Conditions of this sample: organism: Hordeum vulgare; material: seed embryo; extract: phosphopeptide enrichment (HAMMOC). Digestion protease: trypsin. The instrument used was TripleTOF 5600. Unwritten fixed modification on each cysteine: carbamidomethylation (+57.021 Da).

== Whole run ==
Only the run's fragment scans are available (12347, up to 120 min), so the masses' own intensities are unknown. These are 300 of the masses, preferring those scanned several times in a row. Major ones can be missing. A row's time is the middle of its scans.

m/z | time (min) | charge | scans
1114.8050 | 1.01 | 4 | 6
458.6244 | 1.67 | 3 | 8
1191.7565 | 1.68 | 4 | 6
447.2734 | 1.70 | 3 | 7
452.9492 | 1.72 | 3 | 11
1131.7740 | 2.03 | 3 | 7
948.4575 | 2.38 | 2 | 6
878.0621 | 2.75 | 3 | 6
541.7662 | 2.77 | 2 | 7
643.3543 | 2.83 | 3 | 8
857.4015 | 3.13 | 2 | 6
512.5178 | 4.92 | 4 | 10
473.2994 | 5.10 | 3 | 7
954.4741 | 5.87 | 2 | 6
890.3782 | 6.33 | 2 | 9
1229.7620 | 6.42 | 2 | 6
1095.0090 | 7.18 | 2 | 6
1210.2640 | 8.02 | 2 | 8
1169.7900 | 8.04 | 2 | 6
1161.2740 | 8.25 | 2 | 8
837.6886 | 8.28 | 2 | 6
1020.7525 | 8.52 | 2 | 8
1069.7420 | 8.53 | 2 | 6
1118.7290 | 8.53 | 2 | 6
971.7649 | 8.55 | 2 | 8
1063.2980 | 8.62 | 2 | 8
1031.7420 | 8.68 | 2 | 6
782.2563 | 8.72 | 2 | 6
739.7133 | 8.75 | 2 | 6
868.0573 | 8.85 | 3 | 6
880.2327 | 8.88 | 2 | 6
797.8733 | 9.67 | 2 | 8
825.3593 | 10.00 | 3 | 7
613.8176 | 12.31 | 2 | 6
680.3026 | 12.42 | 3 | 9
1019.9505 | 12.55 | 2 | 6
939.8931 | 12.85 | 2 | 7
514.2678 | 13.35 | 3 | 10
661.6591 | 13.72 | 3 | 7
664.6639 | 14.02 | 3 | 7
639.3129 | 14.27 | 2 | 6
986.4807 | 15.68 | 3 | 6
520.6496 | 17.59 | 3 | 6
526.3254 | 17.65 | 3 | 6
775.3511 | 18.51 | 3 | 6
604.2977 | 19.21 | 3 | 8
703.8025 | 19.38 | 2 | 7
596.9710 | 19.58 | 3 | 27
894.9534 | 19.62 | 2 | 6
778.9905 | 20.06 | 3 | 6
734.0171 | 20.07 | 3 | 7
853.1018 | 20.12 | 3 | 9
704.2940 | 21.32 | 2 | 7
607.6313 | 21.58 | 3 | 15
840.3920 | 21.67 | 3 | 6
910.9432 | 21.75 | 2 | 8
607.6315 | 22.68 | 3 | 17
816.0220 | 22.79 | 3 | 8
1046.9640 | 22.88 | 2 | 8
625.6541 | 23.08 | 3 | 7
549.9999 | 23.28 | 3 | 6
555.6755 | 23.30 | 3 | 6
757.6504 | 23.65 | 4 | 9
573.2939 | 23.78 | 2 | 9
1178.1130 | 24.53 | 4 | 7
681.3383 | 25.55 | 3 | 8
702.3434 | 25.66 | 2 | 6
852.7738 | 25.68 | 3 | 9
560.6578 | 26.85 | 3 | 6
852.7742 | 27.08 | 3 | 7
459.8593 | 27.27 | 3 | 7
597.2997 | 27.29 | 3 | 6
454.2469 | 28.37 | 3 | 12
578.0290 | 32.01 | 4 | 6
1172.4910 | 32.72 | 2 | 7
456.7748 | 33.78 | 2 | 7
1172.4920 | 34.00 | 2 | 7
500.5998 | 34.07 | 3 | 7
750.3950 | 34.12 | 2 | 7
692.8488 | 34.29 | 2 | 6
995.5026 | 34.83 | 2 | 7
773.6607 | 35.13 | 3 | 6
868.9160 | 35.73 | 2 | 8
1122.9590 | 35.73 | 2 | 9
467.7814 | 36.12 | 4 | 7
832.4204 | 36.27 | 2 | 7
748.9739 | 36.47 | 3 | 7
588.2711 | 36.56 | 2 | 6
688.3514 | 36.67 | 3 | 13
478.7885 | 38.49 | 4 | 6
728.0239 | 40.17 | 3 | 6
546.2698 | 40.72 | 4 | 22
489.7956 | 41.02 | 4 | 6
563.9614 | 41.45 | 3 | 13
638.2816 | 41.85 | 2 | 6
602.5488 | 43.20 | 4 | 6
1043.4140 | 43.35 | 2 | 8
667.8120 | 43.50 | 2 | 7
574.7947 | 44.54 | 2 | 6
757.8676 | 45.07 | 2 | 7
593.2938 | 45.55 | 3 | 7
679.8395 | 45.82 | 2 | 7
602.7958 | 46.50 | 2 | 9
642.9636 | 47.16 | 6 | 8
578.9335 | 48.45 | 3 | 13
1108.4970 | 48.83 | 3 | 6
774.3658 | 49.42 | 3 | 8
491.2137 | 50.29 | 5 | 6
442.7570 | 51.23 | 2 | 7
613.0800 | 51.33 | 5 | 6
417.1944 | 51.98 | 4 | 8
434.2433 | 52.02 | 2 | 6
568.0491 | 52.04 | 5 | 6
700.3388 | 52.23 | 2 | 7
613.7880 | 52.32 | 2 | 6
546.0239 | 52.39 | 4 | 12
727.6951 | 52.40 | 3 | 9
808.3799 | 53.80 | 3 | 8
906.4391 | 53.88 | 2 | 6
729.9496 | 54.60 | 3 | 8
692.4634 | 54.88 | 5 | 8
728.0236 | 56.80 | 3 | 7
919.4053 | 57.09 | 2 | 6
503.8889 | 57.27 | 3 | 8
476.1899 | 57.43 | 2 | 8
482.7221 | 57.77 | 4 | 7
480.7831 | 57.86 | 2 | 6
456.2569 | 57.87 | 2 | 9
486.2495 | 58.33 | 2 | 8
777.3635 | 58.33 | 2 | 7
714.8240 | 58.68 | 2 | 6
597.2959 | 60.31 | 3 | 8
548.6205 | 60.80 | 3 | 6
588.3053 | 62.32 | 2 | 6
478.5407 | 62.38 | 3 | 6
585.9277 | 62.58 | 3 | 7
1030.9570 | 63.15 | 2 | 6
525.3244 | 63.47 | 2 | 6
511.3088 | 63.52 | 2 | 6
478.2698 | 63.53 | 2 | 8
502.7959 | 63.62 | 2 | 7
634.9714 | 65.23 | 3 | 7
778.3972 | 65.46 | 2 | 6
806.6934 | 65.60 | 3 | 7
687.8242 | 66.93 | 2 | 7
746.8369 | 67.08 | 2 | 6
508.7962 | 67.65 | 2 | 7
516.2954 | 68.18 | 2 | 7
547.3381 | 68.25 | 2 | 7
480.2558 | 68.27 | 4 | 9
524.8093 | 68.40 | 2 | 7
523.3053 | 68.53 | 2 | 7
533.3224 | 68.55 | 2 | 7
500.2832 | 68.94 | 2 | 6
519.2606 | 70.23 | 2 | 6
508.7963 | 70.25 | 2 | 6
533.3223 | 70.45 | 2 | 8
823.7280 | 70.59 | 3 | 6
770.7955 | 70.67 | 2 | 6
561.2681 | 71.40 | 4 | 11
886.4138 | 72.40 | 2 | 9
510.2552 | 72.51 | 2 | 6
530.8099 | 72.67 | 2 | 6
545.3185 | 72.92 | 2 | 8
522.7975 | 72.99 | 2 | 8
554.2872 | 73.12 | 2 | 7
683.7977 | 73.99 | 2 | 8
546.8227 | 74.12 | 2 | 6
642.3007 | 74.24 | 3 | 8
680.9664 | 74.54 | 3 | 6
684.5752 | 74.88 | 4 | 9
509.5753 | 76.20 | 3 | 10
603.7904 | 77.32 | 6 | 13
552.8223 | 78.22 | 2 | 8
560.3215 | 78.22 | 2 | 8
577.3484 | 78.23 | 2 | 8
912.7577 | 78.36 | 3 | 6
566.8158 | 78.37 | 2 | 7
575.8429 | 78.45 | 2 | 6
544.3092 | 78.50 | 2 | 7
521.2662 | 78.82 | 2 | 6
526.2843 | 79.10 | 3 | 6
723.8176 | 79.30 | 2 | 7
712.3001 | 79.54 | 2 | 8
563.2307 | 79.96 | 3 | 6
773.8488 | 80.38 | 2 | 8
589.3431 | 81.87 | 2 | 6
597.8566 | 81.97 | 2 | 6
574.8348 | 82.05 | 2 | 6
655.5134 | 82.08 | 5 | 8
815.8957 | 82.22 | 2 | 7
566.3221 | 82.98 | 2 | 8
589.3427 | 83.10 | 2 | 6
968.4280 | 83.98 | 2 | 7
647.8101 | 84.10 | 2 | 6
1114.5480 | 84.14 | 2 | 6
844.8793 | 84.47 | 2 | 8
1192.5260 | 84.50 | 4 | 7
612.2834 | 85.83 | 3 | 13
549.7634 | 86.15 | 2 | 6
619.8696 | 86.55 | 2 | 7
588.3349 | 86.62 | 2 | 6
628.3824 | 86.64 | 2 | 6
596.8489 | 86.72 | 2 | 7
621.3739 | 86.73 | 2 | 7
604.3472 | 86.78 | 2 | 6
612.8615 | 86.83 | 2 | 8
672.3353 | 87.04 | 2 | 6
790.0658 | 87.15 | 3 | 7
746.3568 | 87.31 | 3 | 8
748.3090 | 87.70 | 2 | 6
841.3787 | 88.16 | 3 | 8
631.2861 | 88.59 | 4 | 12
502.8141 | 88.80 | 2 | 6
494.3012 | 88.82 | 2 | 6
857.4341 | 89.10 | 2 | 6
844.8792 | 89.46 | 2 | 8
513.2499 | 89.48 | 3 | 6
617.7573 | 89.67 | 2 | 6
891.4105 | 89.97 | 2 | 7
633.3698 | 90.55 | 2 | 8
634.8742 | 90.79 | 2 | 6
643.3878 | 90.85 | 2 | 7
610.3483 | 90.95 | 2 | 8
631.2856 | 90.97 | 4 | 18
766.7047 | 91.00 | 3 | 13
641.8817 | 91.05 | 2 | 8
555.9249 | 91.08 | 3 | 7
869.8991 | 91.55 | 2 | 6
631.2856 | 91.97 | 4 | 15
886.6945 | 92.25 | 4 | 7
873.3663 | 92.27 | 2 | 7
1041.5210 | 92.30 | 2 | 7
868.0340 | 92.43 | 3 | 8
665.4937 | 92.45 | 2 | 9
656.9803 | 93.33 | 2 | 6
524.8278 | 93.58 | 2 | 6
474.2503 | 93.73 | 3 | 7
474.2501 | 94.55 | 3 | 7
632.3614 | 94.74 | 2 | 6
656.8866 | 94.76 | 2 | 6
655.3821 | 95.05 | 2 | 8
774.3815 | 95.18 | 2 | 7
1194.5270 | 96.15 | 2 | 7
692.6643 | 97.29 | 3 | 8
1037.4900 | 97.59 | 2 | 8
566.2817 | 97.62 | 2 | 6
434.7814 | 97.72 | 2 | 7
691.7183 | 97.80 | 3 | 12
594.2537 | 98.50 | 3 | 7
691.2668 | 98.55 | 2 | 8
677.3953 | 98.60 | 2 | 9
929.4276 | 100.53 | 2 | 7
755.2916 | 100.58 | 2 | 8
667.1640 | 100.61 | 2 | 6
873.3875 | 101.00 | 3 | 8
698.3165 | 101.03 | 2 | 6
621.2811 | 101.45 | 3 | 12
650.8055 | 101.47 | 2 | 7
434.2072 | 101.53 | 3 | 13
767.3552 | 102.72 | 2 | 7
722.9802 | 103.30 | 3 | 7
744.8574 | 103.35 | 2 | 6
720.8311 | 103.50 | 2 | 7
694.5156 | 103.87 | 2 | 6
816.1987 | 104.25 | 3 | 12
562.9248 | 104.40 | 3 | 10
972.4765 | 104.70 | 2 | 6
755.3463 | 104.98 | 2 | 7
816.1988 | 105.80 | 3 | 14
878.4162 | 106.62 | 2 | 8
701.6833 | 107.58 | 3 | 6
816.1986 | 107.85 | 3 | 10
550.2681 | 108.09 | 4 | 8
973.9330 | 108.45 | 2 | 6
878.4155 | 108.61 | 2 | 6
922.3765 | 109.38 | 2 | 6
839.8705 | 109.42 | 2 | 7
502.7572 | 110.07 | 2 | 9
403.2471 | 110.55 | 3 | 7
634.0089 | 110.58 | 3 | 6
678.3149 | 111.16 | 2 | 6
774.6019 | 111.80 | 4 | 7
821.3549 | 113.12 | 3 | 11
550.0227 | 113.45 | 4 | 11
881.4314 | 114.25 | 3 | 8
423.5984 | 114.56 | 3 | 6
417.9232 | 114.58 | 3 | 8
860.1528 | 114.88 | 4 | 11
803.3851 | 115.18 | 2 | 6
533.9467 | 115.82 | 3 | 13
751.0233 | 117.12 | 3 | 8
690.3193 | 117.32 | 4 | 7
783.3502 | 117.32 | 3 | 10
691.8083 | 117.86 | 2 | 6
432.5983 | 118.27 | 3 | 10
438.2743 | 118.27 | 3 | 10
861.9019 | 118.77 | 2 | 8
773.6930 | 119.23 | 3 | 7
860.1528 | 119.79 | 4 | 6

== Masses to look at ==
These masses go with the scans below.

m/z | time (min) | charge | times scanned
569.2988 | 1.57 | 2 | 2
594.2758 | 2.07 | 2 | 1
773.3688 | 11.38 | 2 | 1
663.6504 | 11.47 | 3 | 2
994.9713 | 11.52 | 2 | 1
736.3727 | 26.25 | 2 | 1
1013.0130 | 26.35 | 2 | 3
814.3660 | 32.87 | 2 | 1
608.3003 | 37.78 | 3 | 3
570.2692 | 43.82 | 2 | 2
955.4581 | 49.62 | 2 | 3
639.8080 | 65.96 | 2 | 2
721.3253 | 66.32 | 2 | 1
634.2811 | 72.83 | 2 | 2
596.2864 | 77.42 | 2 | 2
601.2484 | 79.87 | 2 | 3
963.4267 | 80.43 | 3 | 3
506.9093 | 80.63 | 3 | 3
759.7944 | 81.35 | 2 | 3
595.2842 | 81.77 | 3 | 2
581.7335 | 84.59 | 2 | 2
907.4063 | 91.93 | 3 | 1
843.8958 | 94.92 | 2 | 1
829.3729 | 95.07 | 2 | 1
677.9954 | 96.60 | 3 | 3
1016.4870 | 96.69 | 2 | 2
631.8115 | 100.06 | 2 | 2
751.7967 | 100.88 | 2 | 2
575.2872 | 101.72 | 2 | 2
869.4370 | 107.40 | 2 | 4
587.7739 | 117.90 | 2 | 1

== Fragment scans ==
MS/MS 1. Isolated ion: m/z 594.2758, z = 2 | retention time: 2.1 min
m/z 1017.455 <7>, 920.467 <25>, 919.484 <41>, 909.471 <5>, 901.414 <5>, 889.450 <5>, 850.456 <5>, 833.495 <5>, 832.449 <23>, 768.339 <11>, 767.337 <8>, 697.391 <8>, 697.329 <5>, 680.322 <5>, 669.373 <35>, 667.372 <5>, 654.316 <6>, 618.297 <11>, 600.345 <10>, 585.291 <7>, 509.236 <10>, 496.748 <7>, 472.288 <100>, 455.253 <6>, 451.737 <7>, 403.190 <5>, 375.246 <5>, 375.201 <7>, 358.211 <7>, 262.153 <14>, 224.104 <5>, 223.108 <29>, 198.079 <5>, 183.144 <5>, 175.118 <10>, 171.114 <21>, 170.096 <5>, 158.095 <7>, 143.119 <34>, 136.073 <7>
Annotation:
- y(1) +R, 175.118
- y(2) +S, 262.153
- y(4) +PL, 472.288
- y(5) +Q, 600.345
- y(6) +S(ph), 767.337
- y(8) +SY, 1017.455
- b(2) +GI, 171.114
- y(1)-NH3, 158.095
- y(3)-NH3, 358.211
- y(4)-NH3, 455.253
- y(6)-H3PO4, 669.373
- b(4)-H2O, 403.190
- b(6)-H3PO4, 618.297
- a(2), 143.119
- imm. Y, 136.073
Interpretation: GISYS(ph)QPLSR - high, 95%

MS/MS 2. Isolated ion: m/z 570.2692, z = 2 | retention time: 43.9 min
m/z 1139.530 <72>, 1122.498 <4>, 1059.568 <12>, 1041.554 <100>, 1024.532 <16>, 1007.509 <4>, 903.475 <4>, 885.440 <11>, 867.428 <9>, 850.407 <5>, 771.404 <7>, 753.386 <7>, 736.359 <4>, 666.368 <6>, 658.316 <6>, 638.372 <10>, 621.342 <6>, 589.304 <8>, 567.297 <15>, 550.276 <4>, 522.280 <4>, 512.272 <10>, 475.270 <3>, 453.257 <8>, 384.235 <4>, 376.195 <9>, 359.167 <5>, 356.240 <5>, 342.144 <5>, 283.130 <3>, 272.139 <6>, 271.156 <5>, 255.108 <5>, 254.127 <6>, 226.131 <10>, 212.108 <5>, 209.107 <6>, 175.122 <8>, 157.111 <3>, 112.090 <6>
Annotation:
- y(1) +R, 175.122
- y(3) +SN, 376.195
- y(4) +V, 475.270
- y(5) +N, 589.304
- b(2) +RN, 271.156
- b(3) +L, 384.235
- y(1)-H2O, 157.111
- y(2)-NH3, 272.139
- y(3)-NH3, 359.167
- y(6)-H3PO4, 658.316
- y(7)-H3PO4, 771.404
- y(8)-H3PO4, 885.440
- b(2)-NH3, 254.127
- b(4)-H3PO4, 453.257
- b(5)-H3PO4, 567.297
- b(6)-H3PO4, 666.368
- b(7)-H3PO4, 753.386
- b(8)-H3PO4, 867.428
- a(3), 356.240
Interpretation: RNLS(ph)NVSNR - very high, 99%

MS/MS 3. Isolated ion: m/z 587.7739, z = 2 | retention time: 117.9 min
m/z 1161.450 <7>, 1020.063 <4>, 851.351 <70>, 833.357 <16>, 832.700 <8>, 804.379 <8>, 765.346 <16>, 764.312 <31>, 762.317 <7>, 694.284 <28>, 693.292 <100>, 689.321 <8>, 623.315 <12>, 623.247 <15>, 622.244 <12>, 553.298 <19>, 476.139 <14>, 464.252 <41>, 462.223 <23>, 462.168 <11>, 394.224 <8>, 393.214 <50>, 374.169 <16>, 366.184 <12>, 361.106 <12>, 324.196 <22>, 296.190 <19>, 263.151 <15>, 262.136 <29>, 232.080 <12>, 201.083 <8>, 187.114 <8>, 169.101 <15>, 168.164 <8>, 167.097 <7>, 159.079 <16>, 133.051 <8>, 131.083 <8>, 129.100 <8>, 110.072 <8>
Annotation:
- y(2) +DK, 262.136
- y(4) +AE, 462.223
- y(5) +C, 622.244
- y(6) +A, 693.292
- y(7) +A, 764.312
- y(8) +S, 851.351
- b(3) +(pyro)-QLV, 324.196
- b(6) +SAA, 553.298
- y(1)-H2O, 129.100
- y(8)-H2O, 833.357
- b(4)-H2O, 393.214
- b(5)-H2O, 464.252
Interpretation: (pyro)-QLVSAACAEDK - very high, 99%

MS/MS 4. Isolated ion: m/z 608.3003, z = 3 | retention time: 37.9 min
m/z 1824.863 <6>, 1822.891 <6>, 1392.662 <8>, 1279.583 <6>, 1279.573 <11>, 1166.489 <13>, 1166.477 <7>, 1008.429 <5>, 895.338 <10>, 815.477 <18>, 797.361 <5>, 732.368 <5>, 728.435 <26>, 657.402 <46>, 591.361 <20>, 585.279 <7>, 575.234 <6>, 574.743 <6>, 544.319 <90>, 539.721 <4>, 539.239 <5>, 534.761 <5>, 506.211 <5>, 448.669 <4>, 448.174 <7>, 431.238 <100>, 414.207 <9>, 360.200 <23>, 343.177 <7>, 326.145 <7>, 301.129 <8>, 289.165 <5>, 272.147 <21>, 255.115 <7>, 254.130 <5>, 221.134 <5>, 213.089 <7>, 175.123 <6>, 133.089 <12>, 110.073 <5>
Annotation:
- y(2) +NR, 289.165
- y(3) +A, 360.200
- y(4) +A, 431.238
- y(5) +I, 544.319
- y(6) +L, 657.402
- y(7) +A, 728.435
- y(8) +S, 815.477
- b(7), 895.338
- b(7) 2+, 448.174
- b(8) +I, 1008.429
- b(10) +SA, 1166.489
- b(11) +L, 1279.573
- b(12) +I, 1392.662
- y(3)-NH3, 343.177
- y(4)-NH3, 414.207
- b(5)-H3PO4, 585.279
- b(7)-H3PO4, 797.361
- b(9)-NH3 2+, 539.721
- b(10)-H3PO4 2+, 534.761
- b(10)-H2O 2+, 574.743
- b(10)-NH3 2+, 575.234
- precursor, 1822.891
- PD internal, 213.089
- YH internal, 301.129
- imm. H, 110.073
Interpretation: KYHSS(ph)PDISALIAANR - moderate, 75%; alternatively KYHS(ph)SPDISALIAANR - very low, 20%
The doubt is over which residue is modified.

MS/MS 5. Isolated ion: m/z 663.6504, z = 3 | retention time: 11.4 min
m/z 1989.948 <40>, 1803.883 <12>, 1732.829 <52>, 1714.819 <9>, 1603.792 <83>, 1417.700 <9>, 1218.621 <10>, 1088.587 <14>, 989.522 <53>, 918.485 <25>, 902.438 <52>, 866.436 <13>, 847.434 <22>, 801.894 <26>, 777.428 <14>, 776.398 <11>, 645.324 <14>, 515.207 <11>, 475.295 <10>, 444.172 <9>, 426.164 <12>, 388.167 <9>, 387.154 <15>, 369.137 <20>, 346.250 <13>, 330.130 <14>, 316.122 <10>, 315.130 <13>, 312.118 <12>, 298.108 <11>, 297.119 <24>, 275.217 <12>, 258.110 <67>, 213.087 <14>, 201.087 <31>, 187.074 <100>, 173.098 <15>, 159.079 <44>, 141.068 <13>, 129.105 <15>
Annotation:
- y(3) +AKK, 346.250
- y(4) +E, 475.295
- y(9), 918.485
- y(10) +A, 989.522
- y(11) +V, 1088.587
- y(14) +EAE, 1417.700
- y(16) 2+ +GQ, 801.894
- y(17) 2+ +E, 866.436
- b(2) +DA, 187.074
- b(3) +A, 258.110
- b(4) +E, 387.154
- b(5) +G, 444.172
- y(17)-NH3, 1714.819
- b(4)-H2O, 369.137
- b(5)-H2O, 426.164
- a(2), 159.079
- AE internal, 201.087
- EGQ-H2O internal, 297.119
- EAE-H2O internal, 312.118
- EGQ internal, 315.130
- EAE internal, 330.130
Interpretation: DAAEGQEAEVAAAATEEAKK - very high, 99%

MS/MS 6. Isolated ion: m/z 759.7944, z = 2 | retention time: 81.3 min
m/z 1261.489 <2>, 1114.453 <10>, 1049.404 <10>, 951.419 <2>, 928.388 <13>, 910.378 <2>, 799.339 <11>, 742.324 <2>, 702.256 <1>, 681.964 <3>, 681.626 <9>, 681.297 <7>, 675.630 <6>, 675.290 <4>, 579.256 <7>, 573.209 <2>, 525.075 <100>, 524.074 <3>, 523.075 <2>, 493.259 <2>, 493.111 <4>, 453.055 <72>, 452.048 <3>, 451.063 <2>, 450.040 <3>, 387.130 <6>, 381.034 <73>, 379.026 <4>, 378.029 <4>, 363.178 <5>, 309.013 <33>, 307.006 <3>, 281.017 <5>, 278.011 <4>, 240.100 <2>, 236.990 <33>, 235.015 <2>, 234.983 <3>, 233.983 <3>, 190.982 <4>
Annotation:
- y(3) +MGR, 363.178
- y(5) +SE, 579.256
- y(6) +Y, 742.324
- y(7) +G, 799.339
- y(8) +E, 928.388
- y(10) +GE, 1114.453
- y(11) +M(ox), 1261.489
- y(8)-H2O, 910.378
- b(2)-H2O, 240.100
- b(3)-H2O, 387.130
- b(5)-H2O, 573.209
Interpretation: EQM(ox)GEEGYSEMGR - high, 90%

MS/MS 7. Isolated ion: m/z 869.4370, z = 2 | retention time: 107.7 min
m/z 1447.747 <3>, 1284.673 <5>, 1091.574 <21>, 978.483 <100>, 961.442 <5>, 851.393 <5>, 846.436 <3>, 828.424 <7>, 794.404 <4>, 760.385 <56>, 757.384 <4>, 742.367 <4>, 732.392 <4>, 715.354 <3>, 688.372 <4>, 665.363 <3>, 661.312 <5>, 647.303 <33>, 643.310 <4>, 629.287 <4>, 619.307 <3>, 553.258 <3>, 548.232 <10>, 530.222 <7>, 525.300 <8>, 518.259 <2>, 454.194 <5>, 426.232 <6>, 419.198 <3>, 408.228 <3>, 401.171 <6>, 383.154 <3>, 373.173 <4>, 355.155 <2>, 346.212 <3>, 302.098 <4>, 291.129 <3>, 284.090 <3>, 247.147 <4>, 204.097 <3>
Annotation:
- y(2) +AN, 204.097
- y(3) +S, 291.129
- y(4) +Y, 454.194
- y(5) +V, 553.258
- y(10), 978.483
- y(11) +I, 1091.574
- b(3) +EGD, 302.098
- b(4) +V, 401.171
- b(5) +F, 548.232
- b(6) +V, 647.303
- b(7) +I, 760.385
- b(13), 1284.673
- b(14) +Y, 1447.747
- b(3)-H2O, 284.090
- b(4)-H2O, 383.154
- b(5)-H2O, 530.222
- b(6)-H2O, 629.287
- b(7)-H2O, 742.367
- a(4), 373.173
- a(6), 619.307
- a(7), 732.392
- VFV internal, 346.212
- PAGSI internal, 426.232
- PAGSIV internal, 525.300
Interpretation: EGDVFVIPAGSIVYSAN - very high, 99%

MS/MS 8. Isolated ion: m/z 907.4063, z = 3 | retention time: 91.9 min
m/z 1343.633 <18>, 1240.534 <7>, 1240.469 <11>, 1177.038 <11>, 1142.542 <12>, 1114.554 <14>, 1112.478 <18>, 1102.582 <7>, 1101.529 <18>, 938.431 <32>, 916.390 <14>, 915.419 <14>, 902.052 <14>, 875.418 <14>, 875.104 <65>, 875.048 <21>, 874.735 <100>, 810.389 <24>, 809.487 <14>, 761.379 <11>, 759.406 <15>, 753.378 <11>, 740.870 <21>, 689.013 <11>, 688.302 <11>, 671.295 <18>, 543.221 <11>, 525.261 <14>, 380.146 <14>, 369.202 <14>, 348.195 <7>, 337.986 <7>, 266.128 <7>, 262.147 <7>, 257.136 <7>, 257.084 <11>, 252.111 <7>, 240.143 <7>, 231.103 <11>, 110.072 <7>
Annotation:
- y(3) +HGR, 369.202
- y(6) +QQQ, 753.378
- y(7) +G, 810.389
- y(10) +YGA, 1101.529
- y(13) +GGQ, 1343.633
- b(9), 1112.478
- b(10) +Q, 1240.534
- b(6)-H3PO4, 688.302
- b(8)-H3PO4, 915.419
- b(10)-H3PO4, 1142.542
- precursor-H3PO4 3+, 874.735
- HGG internal, 252.111
- imm. H, 110.072
Interpretation: (ac)-AERGS(ph)YVQVQHGGQYGAGQQQHGR - high, 85%; alternatively (ac)-AERGSY(ph)VQVQHGGQYGAGQQQHGR - very low, 5%
The doubt is over which residue is modified.

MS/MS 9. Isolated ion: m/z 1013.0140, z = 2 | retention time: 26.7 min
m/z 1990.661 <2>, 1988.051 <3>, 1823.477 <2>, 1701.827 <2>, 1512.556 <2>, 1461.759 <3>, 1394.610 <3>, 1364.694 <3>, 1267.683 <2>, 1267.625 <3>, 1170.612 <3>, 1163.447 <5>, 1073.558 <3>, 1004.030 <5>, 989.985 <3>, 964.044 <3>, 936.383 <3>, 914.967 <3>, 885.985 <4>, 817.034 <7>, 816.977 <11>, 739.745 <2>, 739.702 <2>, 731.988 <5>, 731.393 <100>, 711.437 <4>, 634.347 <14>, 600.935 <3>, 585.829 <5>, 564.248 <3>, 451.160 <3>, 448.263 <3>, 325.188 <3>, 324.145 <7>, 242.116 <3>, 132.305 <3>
Annotation:
- y(11), 1073.558
- y(12) +P, 1170.612
- y(13) +P, 1267.683
- y(13) 2+, 634.347
- y(15) +PP, 1461.759
- y(15) 2+, 731.393
- y(18) 2+ +PVL, 885.985
- b(4), 451.160
- b(5) +L, 564.248
- precursor-H3PO4 2+, 964.044
Interpretation: SS(ph)PVLPPPPPGPPPPAAQNK - low, 50%; alternatively S(ph)SPVLPPPPPGPPPPAAQNK - low, 40%
The doubt is over which residue is modified.

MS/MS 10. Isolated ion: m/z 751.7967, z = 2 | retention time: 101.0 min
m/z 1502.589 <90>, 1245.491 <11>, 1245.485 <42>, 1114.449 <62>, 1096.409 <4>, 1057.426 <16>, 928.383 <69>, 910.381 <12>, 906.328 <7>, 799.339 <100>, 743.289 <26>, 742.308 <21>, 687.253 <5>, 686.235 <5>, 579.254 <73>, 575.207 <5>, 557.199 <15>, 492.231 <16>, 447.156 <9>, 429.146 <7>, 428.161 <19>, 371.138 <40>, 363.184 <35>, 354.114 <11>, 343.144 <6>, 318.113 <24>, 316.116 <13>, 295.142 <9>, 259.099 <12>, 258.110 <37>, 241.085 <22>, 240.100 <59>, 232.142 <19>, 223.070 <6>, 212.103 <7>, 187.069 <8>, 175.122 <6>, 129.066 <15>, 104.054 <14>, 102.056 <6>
Compared with scan 6, this peptide measures about 16.00 Da lighter. Shared peaks include scan 6's y(3), y(5), y(6), y(7), y(8) and y(10). Moved by the same mass: that scan's y(11) to 1245.485.
Annotation:
- y(1) +R, 175.122
- y(2) +G, 232.142
- y(3) +M, 363.184
- y(4) +E, 492.231
- y(5) +S, 579.254
- y(6) +Y, 742.308
- y(7) +G, 799.339
- y(8) +E, 928.383
- y(9) +E, 1057.426
- y(10) +G, 1114.449
- y(11) +M, 1245.485
- b(2) +EQ, 258.110
- b(5) +MGE, 575.207
- y(8)-H2O, 910.381
- b(2)-H2O, 240.100
- b(2)-NH3, 241.085
- b(3)-H2O, 371.138
- b(4)-H2O, 428.161
- b(4)-NH3, 429.146
- b(5)-H2O, 557.199
- b(6)-H2O, 686.235
- b(8)-H2O, 906.328
- a(1), 102.056
- precursor-NH3 2+, 743.289
- precursor, 1502.589
- GEE internal, 316.116
- MGE internal, 318.113
- MGEE internal, 447.156
- imm. M, 104.054
Interpretation: EQMGEEGYSEMGR - very high, 99%

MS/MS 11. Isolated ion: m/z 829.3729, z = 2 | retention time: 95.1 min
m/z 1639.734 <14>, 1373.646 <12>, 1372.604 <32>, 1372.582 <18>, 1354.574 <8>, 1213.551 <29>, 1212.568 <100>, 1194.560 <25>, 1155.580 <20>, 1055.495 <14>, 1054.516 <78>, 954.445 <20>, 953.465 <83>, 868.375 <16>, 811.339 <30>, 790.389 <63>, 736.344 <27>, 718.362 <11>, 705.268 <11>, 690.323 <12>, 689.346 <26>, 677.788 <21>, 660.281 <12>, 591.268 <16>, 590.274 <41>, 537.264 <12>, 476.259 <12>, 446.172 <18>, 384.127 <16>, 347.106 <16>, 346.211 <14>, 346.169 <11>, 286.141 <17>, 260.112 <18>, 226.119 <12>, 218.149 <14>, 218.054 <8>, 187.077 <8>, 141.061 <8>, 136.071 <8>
Annotation:
- y(2) +AK, 218.149
- y(3) +Q, 346.211
- y(5) +DE, 590.274
- y(6) +V, 689.346
- y(7) +T, 790.389
- y(8) +Y, 953.465
- y(9) +T, 1054.516
- y(11) +GT, 1212.568
- y(12) +C, 1372.604
- y(13) 2+ +V, 736.344
- b(3) +GEV, 286.141
- b(4) +C, 446.172
- y(11)-H2O, 1194.560
- y(12)-H2O, 1354.574
- y(12)-H2O 2+, 677.788
Interpretation: GEVCGTTYTVDEQAK - very high, 99%

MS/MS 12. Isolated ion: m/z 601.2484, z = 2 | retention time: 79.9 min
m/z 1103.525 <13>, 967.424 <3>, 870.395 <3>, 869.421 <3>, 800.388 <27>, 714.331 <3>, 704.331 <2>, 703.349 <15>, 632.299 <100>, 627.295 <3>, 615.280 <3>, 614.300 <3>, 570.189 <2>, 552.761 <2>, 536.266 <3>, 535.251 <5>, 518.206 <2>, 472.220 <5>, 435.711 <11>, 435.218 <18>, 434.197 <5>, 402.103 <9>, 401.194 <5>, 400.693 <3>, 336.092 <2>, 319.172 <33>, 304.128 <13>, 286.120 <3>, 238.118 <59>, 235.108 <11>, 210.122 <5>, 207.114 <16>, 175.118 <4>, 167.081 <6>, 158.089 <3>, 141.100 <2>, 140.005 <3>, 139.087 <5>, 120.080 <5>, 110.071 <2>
Annotation:
- y(1) +R, 175.118
- y(3) +SG, 319.172
- y(4) +D, 434.197
- y(5) +T, 535.251
- y(6) +P, 632.299
- y(7) +A, 703.349
- y(8) +P, 800.388
- y(8) 2+, 400.693
- b(2) +SF, 235.108
- b(3) +S(ph), 402.103
- b(5) +PA, 570.189
- y(6)-H2O, 614.300
- y(6)-NH3, 615.280
- y(9)-H3PO4, 869.421
- y(9)-H3PO4 2+, 435.218
- b(3)-H3PO4, 304.128
- b(5)-H3PO4, 472.220
- a(2), 207.114
- imm. F, 120.080
Interpretation: SFS(ph)PAPTDSGR - high, 95%

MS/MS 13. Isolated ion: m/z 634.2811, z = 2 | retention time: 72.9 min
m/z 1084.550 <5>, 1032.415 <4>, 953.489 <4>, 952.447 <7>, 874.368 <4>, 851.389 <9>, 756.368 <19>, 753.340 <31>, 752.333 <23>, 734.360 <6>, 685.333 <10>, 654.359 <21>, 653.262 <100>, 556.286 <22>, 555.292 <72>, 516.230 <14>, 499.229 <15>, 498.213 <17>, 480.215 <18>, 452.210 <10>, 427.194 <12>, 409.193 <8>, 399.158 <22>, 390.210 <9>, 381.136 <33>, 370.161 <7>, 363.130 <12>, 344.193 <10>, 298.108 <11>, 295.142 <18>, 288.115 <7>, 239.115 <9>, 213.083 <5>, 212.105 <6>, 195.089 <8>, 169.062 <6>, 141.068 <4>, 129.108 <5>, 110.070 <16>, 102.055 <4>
Annotation:
- y(7), 653.262
- y(8) +V, 752.333
- y(9) +V, 851.389
- y(10) +T, 952.447
- b(5), 516.230
- y(4)-H3PO4, 344.193
- y(7)-H3PO4, 555.292
- y(8)-H3PO4, 654.359
- b(2)-H2O, 169.062
- b(5)-H2O, 498.213
- a(1), 102.055
- a(3), 288.115
- PGG internal, 212.105
Interpretation: EGETVVPGGT(ph)GGK - high, 90%

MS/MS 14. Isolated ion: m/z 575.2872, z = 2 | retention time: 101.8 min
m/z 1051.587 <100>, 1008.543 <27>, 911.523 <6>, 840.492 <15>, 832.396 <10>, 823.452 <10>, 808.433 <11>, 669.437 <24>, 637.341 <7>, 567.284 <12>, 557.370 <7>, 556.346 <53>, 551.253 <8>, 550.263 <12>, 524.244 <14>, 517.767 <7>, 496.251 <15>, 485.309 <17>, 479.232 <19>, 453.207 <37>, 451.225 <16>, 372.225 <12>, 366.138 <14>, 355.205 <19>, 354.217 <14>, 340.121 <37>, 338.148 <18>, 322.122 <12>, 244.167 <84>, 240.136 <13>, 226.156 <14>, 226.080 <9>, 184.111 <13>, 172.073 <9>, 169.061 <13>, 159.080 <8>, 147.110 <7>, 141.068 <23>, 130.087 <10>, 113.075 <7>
Annotation:
- y(1) +K, 147.110
- y(2) +P, 244.167
- y(3) +Q, 372.225
- y(4) +L, 485.309
- y(5) +A, 556.346
- y(6) +L, 669.437
- y(8) +GN, 840.492
- y(9) +A, 911.523
- y(1)-NH3, 130.087
- y(2)-H2O, 226.156
- y(3)-H2O, 354.217
- b(2)-H3PO4, 141.068
- b(6)-H3PO4, 496.251
- b(7)-H3PO4, 567.284
- b(9)-H3PO4, 808.433
Interpretation: AS(ph)AGNLALQPK - very high, 99%

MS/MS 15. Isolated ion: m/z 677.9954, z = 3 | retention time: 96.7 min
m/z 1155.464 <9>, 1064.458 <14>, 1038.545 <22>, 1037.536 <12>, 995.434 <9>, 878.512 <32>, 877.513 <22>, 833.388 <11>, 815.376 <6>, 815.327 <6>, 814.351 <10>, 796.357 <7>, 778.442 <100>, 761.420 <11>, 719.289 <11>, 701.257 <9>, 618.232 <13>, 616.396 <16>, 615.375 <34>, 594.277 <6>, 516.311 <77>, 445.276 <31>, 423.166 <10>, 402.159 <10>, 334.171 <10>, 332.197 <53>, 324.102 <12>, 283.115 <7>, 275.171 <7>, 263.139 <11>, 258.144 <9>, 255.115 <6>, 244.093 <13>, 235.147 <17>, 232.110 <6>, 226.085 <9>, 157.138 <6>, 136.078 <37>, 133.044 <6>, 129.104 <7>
Annotation:
- y(2) +QK, 275.171
- y(3) +G, 332.197
- y(4) +I, 445.276
- y(5) +A, 516.311
- y(6) +V, 615.375
- y(7) +Y, 778.442
- y(8) +V, 877.513
- y(9) +C, 1037.536
- b(4), 402.159
- b(6) +SE, 618.232
- b(7) +T, 719.289
- b(9) +LY, 995.434
- b(10) +C, 1155.464
- y(2)-NH3, 258.144
- y(7)-NH3, 761.420
- b(8)-H2O, 814.351
- b(8)-NH3, 815.327
- NE internal, 244.093
- VY internal, 263.139
- YC internal, 324.102
- YCV internal, 423.166
- imm. C(cam), 133.044
- imm. Y, 136.078
Interpretation: GTNESETLYCVYVAIGQK - very high, 99%

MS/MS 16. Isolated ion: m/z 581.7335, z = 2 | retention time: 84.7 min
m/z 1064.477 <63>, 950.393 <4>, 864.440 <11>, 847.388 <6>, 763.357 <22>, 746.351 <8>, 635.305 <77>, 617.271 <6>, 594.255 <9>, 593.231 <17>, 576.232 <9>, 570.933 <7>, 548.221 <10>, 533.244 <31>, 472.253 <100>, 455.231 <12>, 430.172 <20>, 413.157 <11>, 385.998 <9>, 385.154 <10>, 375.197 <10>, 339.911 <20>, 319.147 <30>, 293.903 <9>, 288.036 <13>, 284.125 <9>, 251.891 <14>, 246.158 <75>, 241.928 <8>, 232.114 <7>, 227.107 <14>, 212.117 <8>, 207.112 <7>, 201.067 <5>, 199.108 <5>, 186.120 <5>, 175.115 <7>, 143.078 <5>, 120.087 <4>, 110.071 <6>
Annotation:
- y(2) +AR, 246.158
- y(3) +E, 375.197
- y(4) +P, 472.253
- y(5) +Y, 635.305
- y(4)-NH3, 455.231
- y(6)-NH3, 746.351
- y(7)-NH3, 847.388
- b(2)-H3PO4, 201.067
- b(4)-H3PO4, 430.172
- b(5)-H3PO4, 593.231
Interpretation: S(ph)MTQYPEAR - high, 85%; alternatively SMT(ph)QYPEAR - very low, 15%
The doubt is over which residue is modified.

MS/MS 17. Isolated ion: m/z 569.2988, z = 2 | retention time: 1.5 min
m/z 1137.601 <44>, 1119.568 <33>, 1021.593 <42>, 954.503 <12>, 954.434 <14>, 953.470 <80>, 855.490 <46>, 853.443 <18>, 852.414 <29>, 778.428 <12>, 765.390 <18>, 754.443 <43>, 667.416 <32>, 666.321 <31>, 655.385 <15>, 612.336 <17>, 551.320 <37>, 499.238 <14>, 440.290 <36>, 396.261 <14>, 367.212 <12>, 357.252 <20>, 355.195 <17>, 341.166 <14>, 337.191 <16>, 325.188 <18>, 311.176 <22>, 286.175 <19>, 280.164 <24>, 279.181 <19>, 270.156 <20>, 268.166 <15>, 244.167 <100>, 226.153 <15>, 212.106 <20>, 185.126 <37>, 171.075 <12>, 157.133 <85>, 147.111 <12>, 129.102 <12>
Annotation:
- y(1) +K, 147.111
- y(2) +P, 244.167
- y(3) +L, 357.252
- y(5) +QT(ph), 666.321
- y(6) +V, 765.390
- y(7) +S, 852.414
- y(8) +T, 953.470
- b(2) +AL, 185.126
- b(3) +T, 286.175
- y(1)-H2O, 129.102
- y(2)-H2O, 226.153
- y(4)-H3PO4, 440.290
- y(6)-H3PO4, 667.416
- y(7)-H3PO4, 754.443
- y(8)-H3PO4, 855.490
- b(3)-H2O, 268.166
- b(4)-H2O, 355.195
- a(2), 157.133
Interpretation: ALTSVQT(ph)LPK - very high, 99%

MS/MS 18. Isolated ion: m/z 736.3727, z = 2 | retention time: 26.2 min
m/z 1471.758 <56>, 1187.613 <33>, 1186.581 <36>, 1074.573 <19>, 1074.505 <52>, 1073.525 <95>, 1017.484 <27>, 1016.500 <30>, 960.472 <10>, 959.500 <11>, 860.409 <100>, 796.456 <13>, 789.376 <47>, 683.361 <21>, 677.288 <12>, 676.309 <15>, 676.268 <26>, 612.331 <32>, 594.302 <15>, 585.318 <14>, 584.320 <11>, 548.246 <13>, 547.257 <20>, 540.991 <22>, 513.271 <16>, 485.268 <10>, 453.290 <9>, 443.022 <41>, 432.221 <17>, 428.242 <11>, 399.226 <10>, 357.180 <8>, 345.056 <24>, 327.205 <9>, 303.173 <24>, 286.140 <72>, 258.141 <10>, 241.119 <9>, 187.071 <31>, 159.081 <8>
Annotation:
- y(2) +QR, 303.173
- y(3) +E, 432.221
- y(4) +D, 547.257
- y(6) +LE, 789.376
- y(7) +A, 860.409
- y(9) +GV, 1016.500
- y(10) +G, 1073.525
- b(2) +DA, 187.071
- b(3) +V, 286.140
- b(4) +L, 399.226
- b(6) +GG, 513.271
- b(7) +V, 612.331
- b(8) +A, 683.361
- b(9) +L, 796.456
- a(3), 258.141
- a(6), 485.268
- VLGG internal, 327.205
Interpretation: DAVLGGVALEDEQR - very high, 99%

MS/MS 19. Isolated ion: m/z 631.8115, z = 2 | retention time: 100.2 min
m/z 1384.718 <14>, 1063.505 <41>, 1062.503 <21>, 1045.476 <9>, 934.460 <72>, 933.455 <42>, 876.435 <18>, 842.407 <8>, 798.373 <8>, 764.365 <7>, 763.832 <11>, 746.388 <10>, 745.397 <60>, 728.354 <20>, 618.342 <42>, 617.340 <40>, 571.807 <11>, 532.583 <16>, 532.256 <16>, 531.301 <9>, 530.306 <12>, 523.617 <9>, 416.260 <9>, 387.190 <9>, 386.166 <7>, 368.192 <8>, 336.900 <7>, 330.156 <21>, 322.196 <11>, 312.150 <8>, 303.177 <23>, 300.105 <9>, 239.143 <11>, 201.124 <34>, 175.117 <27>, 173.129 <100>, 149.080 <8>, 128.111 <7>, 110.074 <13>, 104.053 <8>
Annotation:
- y(1) +R, 175.117
- y(2) +Q, 303.177
- y(3) +I, 416.260
- y(4) +N, 530.306
- y(5) +S, 617.340
- y(6) +Q, 745.397
- y(7) +M, 876.435
- y(8) +G, 933.455
- y(9) +E, 1062.503
- b(2) +SL, 201.124
- b(4) +EG, 387.190
- y(9)-NH3, 1045.476
- b(3)-H2O, 312.150
- a(2), 173.129
- imm. M, 104.053
Interpretation: SLEGMQSNIQR - very high, 99%

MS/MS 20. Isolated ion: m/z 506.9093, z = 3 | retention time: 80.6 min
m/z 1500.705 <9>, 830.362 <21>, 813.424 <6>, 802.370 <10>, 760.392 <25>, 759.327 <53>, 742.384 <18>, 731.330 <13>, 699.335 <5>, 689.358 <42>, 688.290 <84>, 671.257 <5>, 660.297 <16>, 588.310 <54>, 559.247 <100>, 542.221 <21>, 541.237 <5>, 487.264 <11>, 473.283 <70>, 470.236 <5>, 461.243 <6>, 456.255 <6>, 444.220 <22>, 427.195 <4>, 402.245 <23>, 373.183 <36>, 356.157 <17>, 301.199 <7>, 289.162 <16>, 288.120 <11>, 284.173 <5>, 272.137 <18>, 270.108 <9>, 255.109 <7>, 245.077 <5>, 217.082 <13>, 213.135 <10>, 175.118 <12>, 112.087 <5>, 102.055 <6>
Annotation:
- y(1) +R, 175.118
- y(2) +N, 289.162
- y(3) +I, 402.245
- y(4) +A, 473.283
- y(5) +D, 588.310
- y(6) +T, 689.358
- y(7) +A, 760.392
- b(3) +RTD, 373.183
- b(4) +A, 444.220
- b(5) +D, 559.247
- b(6) +E, 688.290
- b(7) +A, 759.327
- b(8) +A, 830.362
- y(2)-NH3, 272.137
- y(4)-NH3, 456.255
- y(7)-H2O, 742.384
- y(8)-H2O, 813.424
- b(3)-NH3, 356.157
- b(4)-NH3, 427.195
- b(5)-H2O, 541.237
- b(5)-NH3, 542.221
- b(6)-NH3, 671.257
- a(6), 660.297
- a(7), 731.330
- a(8), 802.370
- TD internal, 217.082
- DE internal, 245.077
- TDA-H2O internal, 270.108
- TDA internal, 288.120
- imm. E, 102.055
- imm. R-NH3, 112.087
Interpretation: RTDADEAATDAINR - very high, 99%

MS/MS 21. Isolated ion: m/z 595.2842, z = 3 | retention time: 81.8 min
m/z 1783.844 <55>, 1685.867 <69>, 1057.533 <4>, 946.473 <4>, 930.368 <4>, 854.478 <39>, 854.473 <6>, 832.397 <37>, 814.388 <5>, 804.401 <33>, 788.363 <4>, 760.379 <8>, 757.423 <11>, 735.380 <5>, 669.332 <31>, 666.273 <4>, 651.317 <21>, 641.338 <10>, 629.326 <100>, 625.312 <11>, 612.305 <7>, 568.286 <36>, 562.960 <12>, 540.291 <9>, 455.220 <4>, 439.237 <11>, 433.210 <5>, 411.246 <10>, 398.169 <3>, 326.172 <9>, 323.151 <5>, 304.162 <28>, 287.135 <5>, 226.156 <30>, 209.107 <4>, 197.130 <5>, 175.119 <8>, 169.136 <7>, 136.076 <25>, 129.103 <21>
Annotation:
- y(1) +R, 175.119
- y(2) +E, 304.162
- y(3) +E, 433.210
- y(5) +PV, 629.326
- y(6) +K, 757.423
- y(7) +P, 854.473
- b(8), 930.368
- y(2)-NH3, 287.135
- y(5)-NH3, 612.305
- b(5)-H3PO4, 439.237
- b(6)-H3PO4, 568.286
- b(7)-H3PO4, 669.332
- b(8)-H3PO4, 832.397
- b(10)-H3PO4, 1057.533
- precursor, 1783.844
- PV-CO internal, 169.136
- PV internal, 197.130
- PK internal, 226.156
- PVE internal, 326.172
- imm. Y, 136.076
Interpretation: S(ph)RGGVETYPKPVEER - very high, 99%

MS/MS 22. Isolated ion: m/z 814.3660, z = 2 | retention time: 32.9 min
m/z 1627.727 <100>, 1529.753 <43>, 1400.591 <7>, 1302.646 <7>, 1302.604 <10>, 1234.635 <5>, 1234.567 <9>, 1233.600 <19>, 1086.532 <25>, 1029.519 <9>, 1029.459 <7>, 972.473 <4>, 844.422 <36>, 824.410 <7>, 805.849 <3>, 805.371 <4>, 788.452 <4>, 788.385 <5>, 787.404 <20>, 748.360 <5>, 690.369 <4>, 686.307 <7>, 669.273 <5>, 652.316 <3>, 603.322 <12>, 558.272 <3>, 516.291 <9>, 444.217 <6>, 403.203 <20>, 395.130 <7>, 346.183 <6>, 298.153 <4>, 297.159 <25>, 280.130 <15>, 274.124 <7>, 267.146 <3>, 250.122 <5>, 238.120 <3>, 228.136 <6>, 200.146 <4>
Annotation:
- y(3) +GNR, 346.183
- y(4) +G, 403.203
- y(5) +L, 516.291
- y(6) +S, 603.322
- y(8) +PS, 787.404
- y(9) +G, 844.422
- y(10) +Q, 972.473
- y(11) +G, 1029.519
- y(12) +G, 1086.532
- y(13) +F, 1233.600
- y(14) +S(ph), 1400.591
- b(2) +NL, 228.136
- b(3) +S(ph), 395.130
- y(14)-H3PO4, 1302.604
- b(3)-H3PO4, 297.159
- b(4)-H3PO4, 444.217
- b(6)-H3PO4, 558.272
- precursor-H2O 2+, 805.371
- precursor-NH3 2+, 805.849
- precursor, 1627.727
Interpretation: NLS(ph)FGGQGPSSLGGNR - very high, 99%

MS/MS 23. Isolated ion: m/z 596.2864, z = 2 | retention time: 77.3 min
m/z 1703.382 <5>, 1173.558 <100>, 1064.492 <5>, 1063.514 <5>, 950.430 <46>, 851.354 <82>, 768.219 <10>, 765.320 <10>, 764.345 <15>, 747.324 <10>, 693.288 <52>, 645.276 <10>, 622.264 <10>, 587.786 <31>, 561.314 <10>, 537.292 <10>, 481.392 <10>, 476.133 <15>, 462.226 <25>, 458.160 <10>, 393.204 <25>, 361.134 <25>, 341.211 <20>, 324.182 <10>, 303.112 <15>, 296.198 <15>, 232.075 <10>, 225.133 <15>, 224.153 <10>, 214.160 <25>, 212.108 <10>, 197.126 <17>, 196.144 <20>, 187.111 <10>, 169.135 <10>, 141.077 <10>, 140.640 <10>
Relative to scan 3, the neutral mass is about 17.02 Da heavier. Recurring here: scan 3's y(4), y(6) and y(8).
Annotation:
- y(4), 462.226
- y(5) +C, 622.264
- y(6) +A, 693.288
- y(8) +SA, 851.354
- y(9) +V, 950.430
- y(10) +L, 1063.514
- y(5)-NH3 2+, 303.112
- a(2), 214.160
- precursor-NH3 2+, 587.786
Interpretation: QLVSAACAEDK - very high, 99%

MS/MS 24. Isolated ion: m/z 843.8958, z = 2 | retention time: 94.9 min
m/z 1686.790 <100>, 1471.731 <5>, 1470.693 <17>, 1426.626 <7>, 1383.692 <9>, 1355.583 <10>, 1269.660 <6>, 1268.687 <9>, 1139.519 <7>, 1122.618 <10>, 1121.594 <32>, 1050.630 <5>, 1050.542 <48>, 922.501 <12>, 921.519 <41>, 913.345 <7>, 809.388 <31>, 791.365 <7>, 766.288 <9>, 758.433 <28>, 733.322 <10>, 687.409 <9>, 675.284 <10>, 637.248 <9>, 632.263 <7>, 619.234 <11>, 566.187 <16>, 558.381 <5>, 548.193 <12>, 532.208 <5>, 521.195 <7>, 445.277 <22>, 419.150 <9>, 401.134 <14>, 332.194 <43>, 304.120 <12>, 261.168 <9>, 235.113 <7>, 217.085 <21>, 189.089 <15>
Annotation:
- y(3) +ANK, 332.194
- y(4) +I, 445.277
- y(6) +EL, 687.409
- y(7) +A, 758.433
- y(8) +Y, 921.519
- y(9) +E, 1050.542
- y(10) +A, 1121.594
- y(12) +DF, 1383.692
- y(13) +S, 1470.693
- b(2) +SE, 217.085
- b(6), 637.248
- b(7) +E, 766.288
- b(12), 1355.583
- b(13) +A, 1426.626
- y(14)-H2O 2+, 791.365
- b(4)-H2O, 401.134
- b(5)-H2O, 548.193
- b(6)-H2O, 619.234
- a(2), 189.089
- precursor, 1686.790
Interpretation: SESDFAEYAELIANK - very high, 99%

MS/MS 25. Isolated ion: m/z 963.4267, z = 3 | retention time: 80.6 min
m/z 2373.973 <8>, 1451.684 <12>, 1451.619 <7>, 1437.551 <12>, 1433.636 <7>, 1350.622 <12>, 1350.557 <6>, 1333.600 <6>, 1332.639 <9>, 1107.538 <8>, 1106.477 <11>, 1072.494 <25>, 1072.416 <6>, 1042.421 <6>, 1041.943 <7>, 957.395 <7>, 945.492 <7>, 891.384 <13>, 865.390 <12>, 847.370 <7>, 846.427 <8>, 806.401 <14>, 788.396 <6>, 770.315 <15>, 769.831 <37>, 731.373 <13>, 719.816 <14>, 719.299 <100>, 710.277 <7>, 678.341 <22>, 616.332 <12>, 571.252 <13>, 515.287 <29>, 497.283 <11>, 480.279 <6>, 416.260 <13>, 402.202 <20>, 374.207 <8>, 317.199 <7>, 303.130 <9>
Annotation:
- y(3) +AAR, 317.199
- y(4) +V, 416.260
- y(6) +AE, 616.332
- y(7) +D, 731.373
- y(10) +PED, 1072.494
- y(13) 2+ +PTS(ph), 719.299
- y(14) 2+ +T, 769.831
- y(17) 2+ +GSV, 891.384
- y(19) 2+ +DW, 1041.943
- y(22) +YGA, 2373.973
- b(3) +STN, 303.130
- b(4) +V, 402.202
- b(5) +L, 515.287
- b(6) +Y, 678.341
- b(8) +GA, 806.401
- b(13), 1350.622
- b(14) +T, 1451.684
- y(11)-H3PO4 2+, 571.252
- b(8)-H2O, 788.396
- b(13)-H2O, 1332.639
- b(13)-NH3, 1333.600
- a(4), 374.207
Interpretation: STNVLYGADWGSVTPTS(ph)PEDDAEVAAR - high, 90%; alternatively STNVLYGADWGSVTPT(ph)SPEDDAEVAAR - very low, 5%
The doubt is over which residue is modified.

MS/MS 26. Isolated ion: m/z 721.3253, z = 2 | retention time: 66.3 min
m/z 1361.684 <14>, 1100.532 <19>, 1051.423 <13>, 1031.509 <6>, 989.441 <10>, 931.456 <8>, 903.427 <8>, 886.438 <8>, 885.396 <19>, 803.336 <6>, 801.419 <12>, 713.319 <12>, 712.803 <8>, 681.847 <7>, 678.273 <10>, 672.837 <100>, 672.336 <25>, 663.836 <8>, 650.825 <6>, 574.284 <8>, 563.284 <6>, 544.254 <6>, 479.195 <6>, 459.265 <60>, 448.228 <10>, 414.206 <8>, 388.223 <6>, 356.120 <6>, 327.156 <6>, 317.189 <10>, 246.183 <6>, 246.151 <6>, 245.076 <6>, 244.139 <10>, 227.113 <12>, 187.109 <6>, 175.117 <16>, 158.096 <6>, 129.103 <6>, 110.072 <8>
Annotation:
- y(1) +R, 175.117
- y(2) +A, 246.151
- y(3) +A, 317.189
- y(4) +A, 388.223
- y(5) +A, 459.265
- y(6) +D, 574.284
- y(8) +NI, 801.419
- y(10) +TE, 1031.509
- b(2) +SR, 244.139
- y(11)-H3PO4, 1100.532
- b(2)-NH3, 227.113
- b(4)-H3PO4, 414.206
- b(8)-H3PO4, 885.396
- precursor-H3PO4 2+, 672.336
- precursor-NH3 2+, 712.803
Interpretation: SRS(ph)TENIDAAAAR - high, 90%; alternatively SRST(ph)ENIDAAAAR - very low, 5%
The doubt is over which residue is modified.

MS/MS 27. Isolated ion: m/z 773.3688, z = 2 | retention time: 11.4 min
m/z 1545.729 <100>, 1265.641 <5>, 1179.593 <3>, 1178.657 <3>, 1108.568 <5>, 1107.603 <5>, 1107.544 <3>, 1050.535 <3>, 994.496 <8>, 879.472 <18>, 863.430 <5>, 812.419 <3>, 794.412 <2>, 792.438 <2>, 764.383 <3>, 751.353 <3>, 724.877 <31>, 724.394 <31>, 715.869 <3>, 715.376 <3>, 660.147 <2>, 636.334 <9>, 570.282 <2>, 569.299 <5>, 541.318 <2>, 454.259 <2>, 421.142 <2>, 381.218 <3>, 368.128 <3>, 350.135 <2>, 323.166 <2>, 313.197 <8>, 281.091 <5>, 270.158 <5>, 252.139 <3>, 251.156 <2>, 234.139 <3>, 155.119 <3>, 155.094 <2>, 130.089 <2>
Annotation:
- y(3) +FSK, 381.218
- y(6) +PGT, 636.334
- y(7) +R, 792.438
- y(8) +S, 879.472
- y(9) +D, 994.496
- y(12) +SAL, 1265.641
- b(2) +S(ph)L, 281.091
- b(3) +S, 368.128
- b(4)-H2O, 421.142
- b(5)-H3PO4, 454.259
- b(6)-H3PO4, 569.299
- b(8)-H3PO4, 812.419
- precursor-H3PO4 2+, 724.394
- precursor, 1545.729
Interpretation: S(ph)LSALDSRPGTFSK - very high, 99%

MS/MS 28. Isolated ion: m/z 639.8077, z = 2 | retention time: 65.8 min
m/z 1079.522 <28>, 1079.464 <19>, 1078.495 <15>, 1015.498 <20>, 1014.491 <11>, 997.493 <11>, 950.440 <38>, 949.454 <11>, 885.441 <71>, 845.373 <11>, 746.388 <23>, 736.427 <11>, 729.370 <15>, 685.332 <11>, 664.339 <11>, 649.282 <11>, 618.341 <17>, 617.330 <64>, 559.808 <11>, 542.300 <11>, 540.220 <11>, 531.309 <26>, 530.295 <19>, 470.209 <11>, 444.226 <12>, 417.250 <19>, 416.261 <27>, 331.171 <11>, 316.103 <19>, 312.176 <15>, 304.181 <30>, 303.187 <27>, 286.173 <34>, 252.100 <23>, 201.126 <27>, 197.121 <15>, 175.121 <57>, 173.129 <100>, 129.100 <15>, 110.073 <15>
Relative to scan 19, the neutral mass is about 15.99 Da heavier. Recurring here: scan 19's b(2), y(1), y(3), y(4) and y(5). Moved by the same mass: that scan's y(8) to 949.454, y(9) to 1078.495.
Annotation:
- y(1) +R, 175.121
- y(3) +IQ, 416.261
- y(4) +N, 530.295
- y(5) +S, 617.330
- y(8) +GM(ox)Q, 949.454
- y(9) +E, 1078.495
- b(2) +SL, 201.126
- y(9)-CH4SO, 1014.491
- a(2), 173.129
Interpretation: SLEGM(ox)QSNIQR - very high, 99%

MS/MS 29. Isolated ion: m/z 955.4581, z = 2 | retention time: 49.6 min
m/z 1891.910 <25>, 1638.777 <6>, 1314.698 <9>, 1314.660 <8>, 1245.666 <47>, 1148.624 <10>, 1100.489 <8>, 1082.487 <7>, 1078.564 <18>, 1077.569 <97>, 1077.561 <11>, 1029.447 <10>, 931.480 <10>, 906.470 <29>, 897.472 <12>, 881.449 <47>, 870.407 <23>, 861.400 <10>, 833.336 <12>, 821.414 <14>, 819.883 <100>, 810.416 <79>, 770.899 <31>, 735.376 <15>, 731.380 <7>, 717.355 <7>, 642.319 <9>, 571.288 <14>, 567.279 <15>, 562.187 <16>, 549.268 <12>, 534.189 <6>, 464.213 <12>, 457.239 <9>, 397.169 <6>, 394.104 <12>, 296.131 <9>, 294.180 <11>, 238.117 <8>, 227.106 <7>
Annotation:
- y(2) +FK, 294.180
- y(3) +Y, 457.239
- y(4) +N, 571.288
- y(5) +A, 642.319
- y(7) +PA, 810.416
- y(8) +A, 881.449
- y(10) +PV, 1077.569
- y(11) +A, 1148.624
- y(12) +P, 1245.666
- y(15) +PES(ph), 1638.777
- y(15) 2+, 819.883
- y(16) 2+ +T, 870.407
- b(8), 833.336
- b(10) +PV, 1029.447
- b(11) +A, 1100.489
- y(13)-H3PO4, 1314.698
- y(15)-H3PO4 2+, 770.899
- y(16)-H3PO4 2+, 821.414
- y(16)-H2O 2+, 861.400
- b(6)-H3PO4, 567.279
- b(8)-H3PO4, 735.376
- b(10)-H3PO4, 931.480
- b(11)-H2O, 1082.487
- precursor-H3PO4 2+, 906.470
- PES(ph)PA internal, 562.187
- y(10) iso1, 1078.564
Interpretation: VATPES(ph)PAPVAPAANYFK - very high, 99%

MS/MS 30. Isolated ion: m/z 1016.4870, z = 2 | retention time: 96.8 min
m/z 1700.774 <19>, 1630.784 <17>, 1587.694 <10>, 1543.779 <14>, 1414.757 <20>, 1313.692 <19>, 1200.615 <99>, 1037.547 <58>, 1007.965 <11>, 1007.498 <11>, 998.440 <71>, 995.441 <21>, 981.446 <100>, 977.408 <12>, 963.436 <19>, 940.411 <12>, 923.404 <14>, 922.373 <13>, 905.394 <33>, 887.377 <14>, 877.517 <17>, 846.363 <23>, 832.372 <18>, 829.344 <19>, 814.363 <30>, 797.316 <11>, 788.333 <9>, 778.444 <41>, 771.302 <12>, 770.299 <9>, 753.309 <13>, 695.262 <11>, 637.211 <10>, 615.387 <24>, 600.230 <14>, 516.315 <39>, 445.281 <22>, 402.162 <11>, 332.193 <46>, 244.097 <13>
Same neutral mass as scan 15, at another charge and at about the same time. The peaks in common include scan 15's b(9), y(3), y(4), y(5), y(6), y(7), y(8) and y(9).
Annotation:
- y(3) +GQK, 332.193
- y(4) +I, 445.281
- y(5) +A, 516.315
- y(6) +V, 615.387
- y(7) +Y, 778.444
- y(8) +V, 877.517
- y(9) +C, 1037.547
- y(10) +Y, 1200.615
- y(11) +L, 1313.692
- y(12) +T, 1414.757
- y(13) +E, 1543.779
- y(14) +S, 1630.784
- b(4), 402.162
- b(8), 832.372
- b(9) +Y, 995.441
- b(14), 1587.694
- b(15) +I, 1700.774
- b(6)-H2O, 600.230
- b(8)-H2O, 814.363
- b(9)-H2O, 977.408
- precursor-H2O 2+, 1007.498
- precursor-NH3 2+, 1007.965
Interpretation: GTNESETLYCVYVAIGQK - very high, 99%

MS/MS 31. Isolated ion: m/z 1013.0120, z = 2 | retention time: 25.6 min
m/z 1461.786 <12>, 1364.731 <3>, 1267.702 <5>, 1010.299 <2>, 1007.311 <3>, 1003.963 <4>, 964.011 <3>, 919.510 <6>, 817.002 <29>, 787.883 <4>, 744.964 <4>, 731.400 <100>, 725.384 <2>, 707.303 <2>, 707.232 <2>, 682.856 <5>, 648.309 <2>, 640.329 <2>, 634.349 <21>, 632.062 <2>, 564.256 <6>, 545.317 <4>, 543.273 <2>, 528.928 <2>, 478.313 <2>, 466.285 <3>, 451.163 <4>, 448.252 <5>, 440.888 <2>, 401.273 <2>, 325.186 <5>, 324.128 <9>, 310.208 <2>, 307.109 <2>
Annotation:
- y(7), 725.384
- y(9) +PP, 919.510
- y(13), 1267.702
- y(13) 2+, 634.349
- y(14) +P, 1364.731
- y(14) 2+, 682.856
- y(15) +P, 1461.786
- y(15) 2+, 731.400
- b(4), 451.163
- b(5) +L, 564.256
- precursor-H3PO4 2+, 964.011
Interpretation: SS(ph)PVLPPPPPGPPPPAAQNK - moderate, 65%; alternatively S(ph)SPVLPPPPPGPPPPAAQNK - very low, 25%
The doubt is over which residue is modified.

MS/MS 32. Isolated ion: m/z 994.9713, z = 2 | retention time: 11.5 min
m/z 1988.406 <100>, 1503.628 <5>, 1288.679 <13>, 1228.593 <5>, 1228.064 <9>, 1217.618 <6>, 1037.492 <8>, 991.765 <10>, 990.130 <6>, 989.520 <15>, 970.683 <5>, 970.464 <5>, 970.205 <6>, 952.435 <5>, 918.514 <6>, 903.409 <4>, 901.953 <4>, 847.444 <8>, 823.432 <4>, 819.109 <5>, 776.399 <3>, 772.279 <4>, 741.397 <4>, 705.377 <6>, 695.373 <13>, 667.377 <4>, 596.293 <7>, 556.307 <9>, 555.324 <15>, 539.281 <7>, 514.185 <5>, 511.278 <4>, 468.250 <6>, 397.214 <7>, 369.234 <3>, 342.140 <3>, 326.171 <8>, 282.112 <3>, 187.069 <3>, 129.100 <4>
Annotation:
- y(6), 705.377
- y(7) +A, 776.399
- y(8) +A, 847.444
- y(10) +AA, 989.520
- y(12) +EV, 1217.618
- y(13) +A, 1288.679
- y(18) 2+, 901.953
- b(2) +DA, 187.069
- y(1)-H2O, 129.100
Interpretation: DAAEGQEAEVAAAATEEAKK - high, 90%

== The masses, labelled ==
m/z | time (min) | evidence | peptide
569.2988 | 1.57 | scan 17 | ALTSVQT(ph)LPK
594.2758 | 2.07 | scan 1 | GISYS(ph)QPLSR
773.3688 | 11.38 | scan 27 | S(ph)LSALDSRPGTFSK
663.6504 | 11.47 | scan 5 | DAAEGQEAEVAAAATEEAKK
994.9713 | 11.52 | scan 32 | DAAEGQEAEVAAAATEEAKK
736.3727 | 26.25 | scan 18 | DAVLGGVALEDEQR
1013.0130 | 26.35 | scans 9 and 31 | SS(ph)PVLPPPPPGPPPPAAQNK (site uncertain)
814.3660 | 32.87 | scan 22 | NLS(ph)FGGQGPSSLGGNR
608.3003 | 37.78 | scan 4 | KYHSS(ph)PDISALIAANR (site uncertain)
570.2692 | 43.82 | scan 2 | RNLS(ph)NVSNR
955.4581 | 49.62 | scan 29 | VATPES(ph)PAPVAPAANYFK
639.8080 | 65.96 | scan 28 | SLEGM(ox)QSNIQR
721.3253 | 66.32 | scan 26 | SRS(ph)TENIDAAAAR (site uncertain)
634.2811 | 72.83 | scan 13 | EGETVVPGGT(ph)GGK
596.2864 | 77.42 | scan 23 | QLVSAACAEDK
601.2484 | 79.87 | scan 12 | SFS(ph)PAPTDSGR
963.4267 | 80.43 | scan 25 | STNVLYGADWGSVTPTS(ph)PEDDAEVAAR (site uncertain)
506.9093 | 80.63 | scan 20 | RTDADEAATDAINR
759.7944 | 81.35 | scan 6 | EQM(ox)GEEGYSEMGR
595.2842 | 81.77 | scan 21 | S(ph)RGGVETYPKPVEER
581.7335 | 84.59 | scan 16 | S(ph)MTQYPEAR (site uncertain)
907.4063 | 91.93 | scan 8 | (ac)-AERGS(ph)YVQVQHGGQYGAGQQQHGR (site uncertain)
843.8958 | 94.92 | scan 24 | SESDFAEYAELIANK
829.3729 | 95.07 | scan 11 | GEVCGTTYTVDEQAK
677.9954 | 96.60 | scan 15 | GTNESETLYCVYVAIGQK
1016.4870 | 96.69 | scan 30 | GTNESETLYCVYVAIGQK
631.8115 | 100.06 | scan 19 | SLEGMQSNIQR
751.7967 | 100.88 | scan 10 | EQMGEEGYSEMGR
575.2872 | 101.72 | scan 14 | AS(ph)AGNLALQPK
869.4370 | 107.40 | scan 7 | EGDVFVIPAGSIVYSAN
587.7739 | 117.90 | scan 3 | (pyro)-QLVSAACAEDK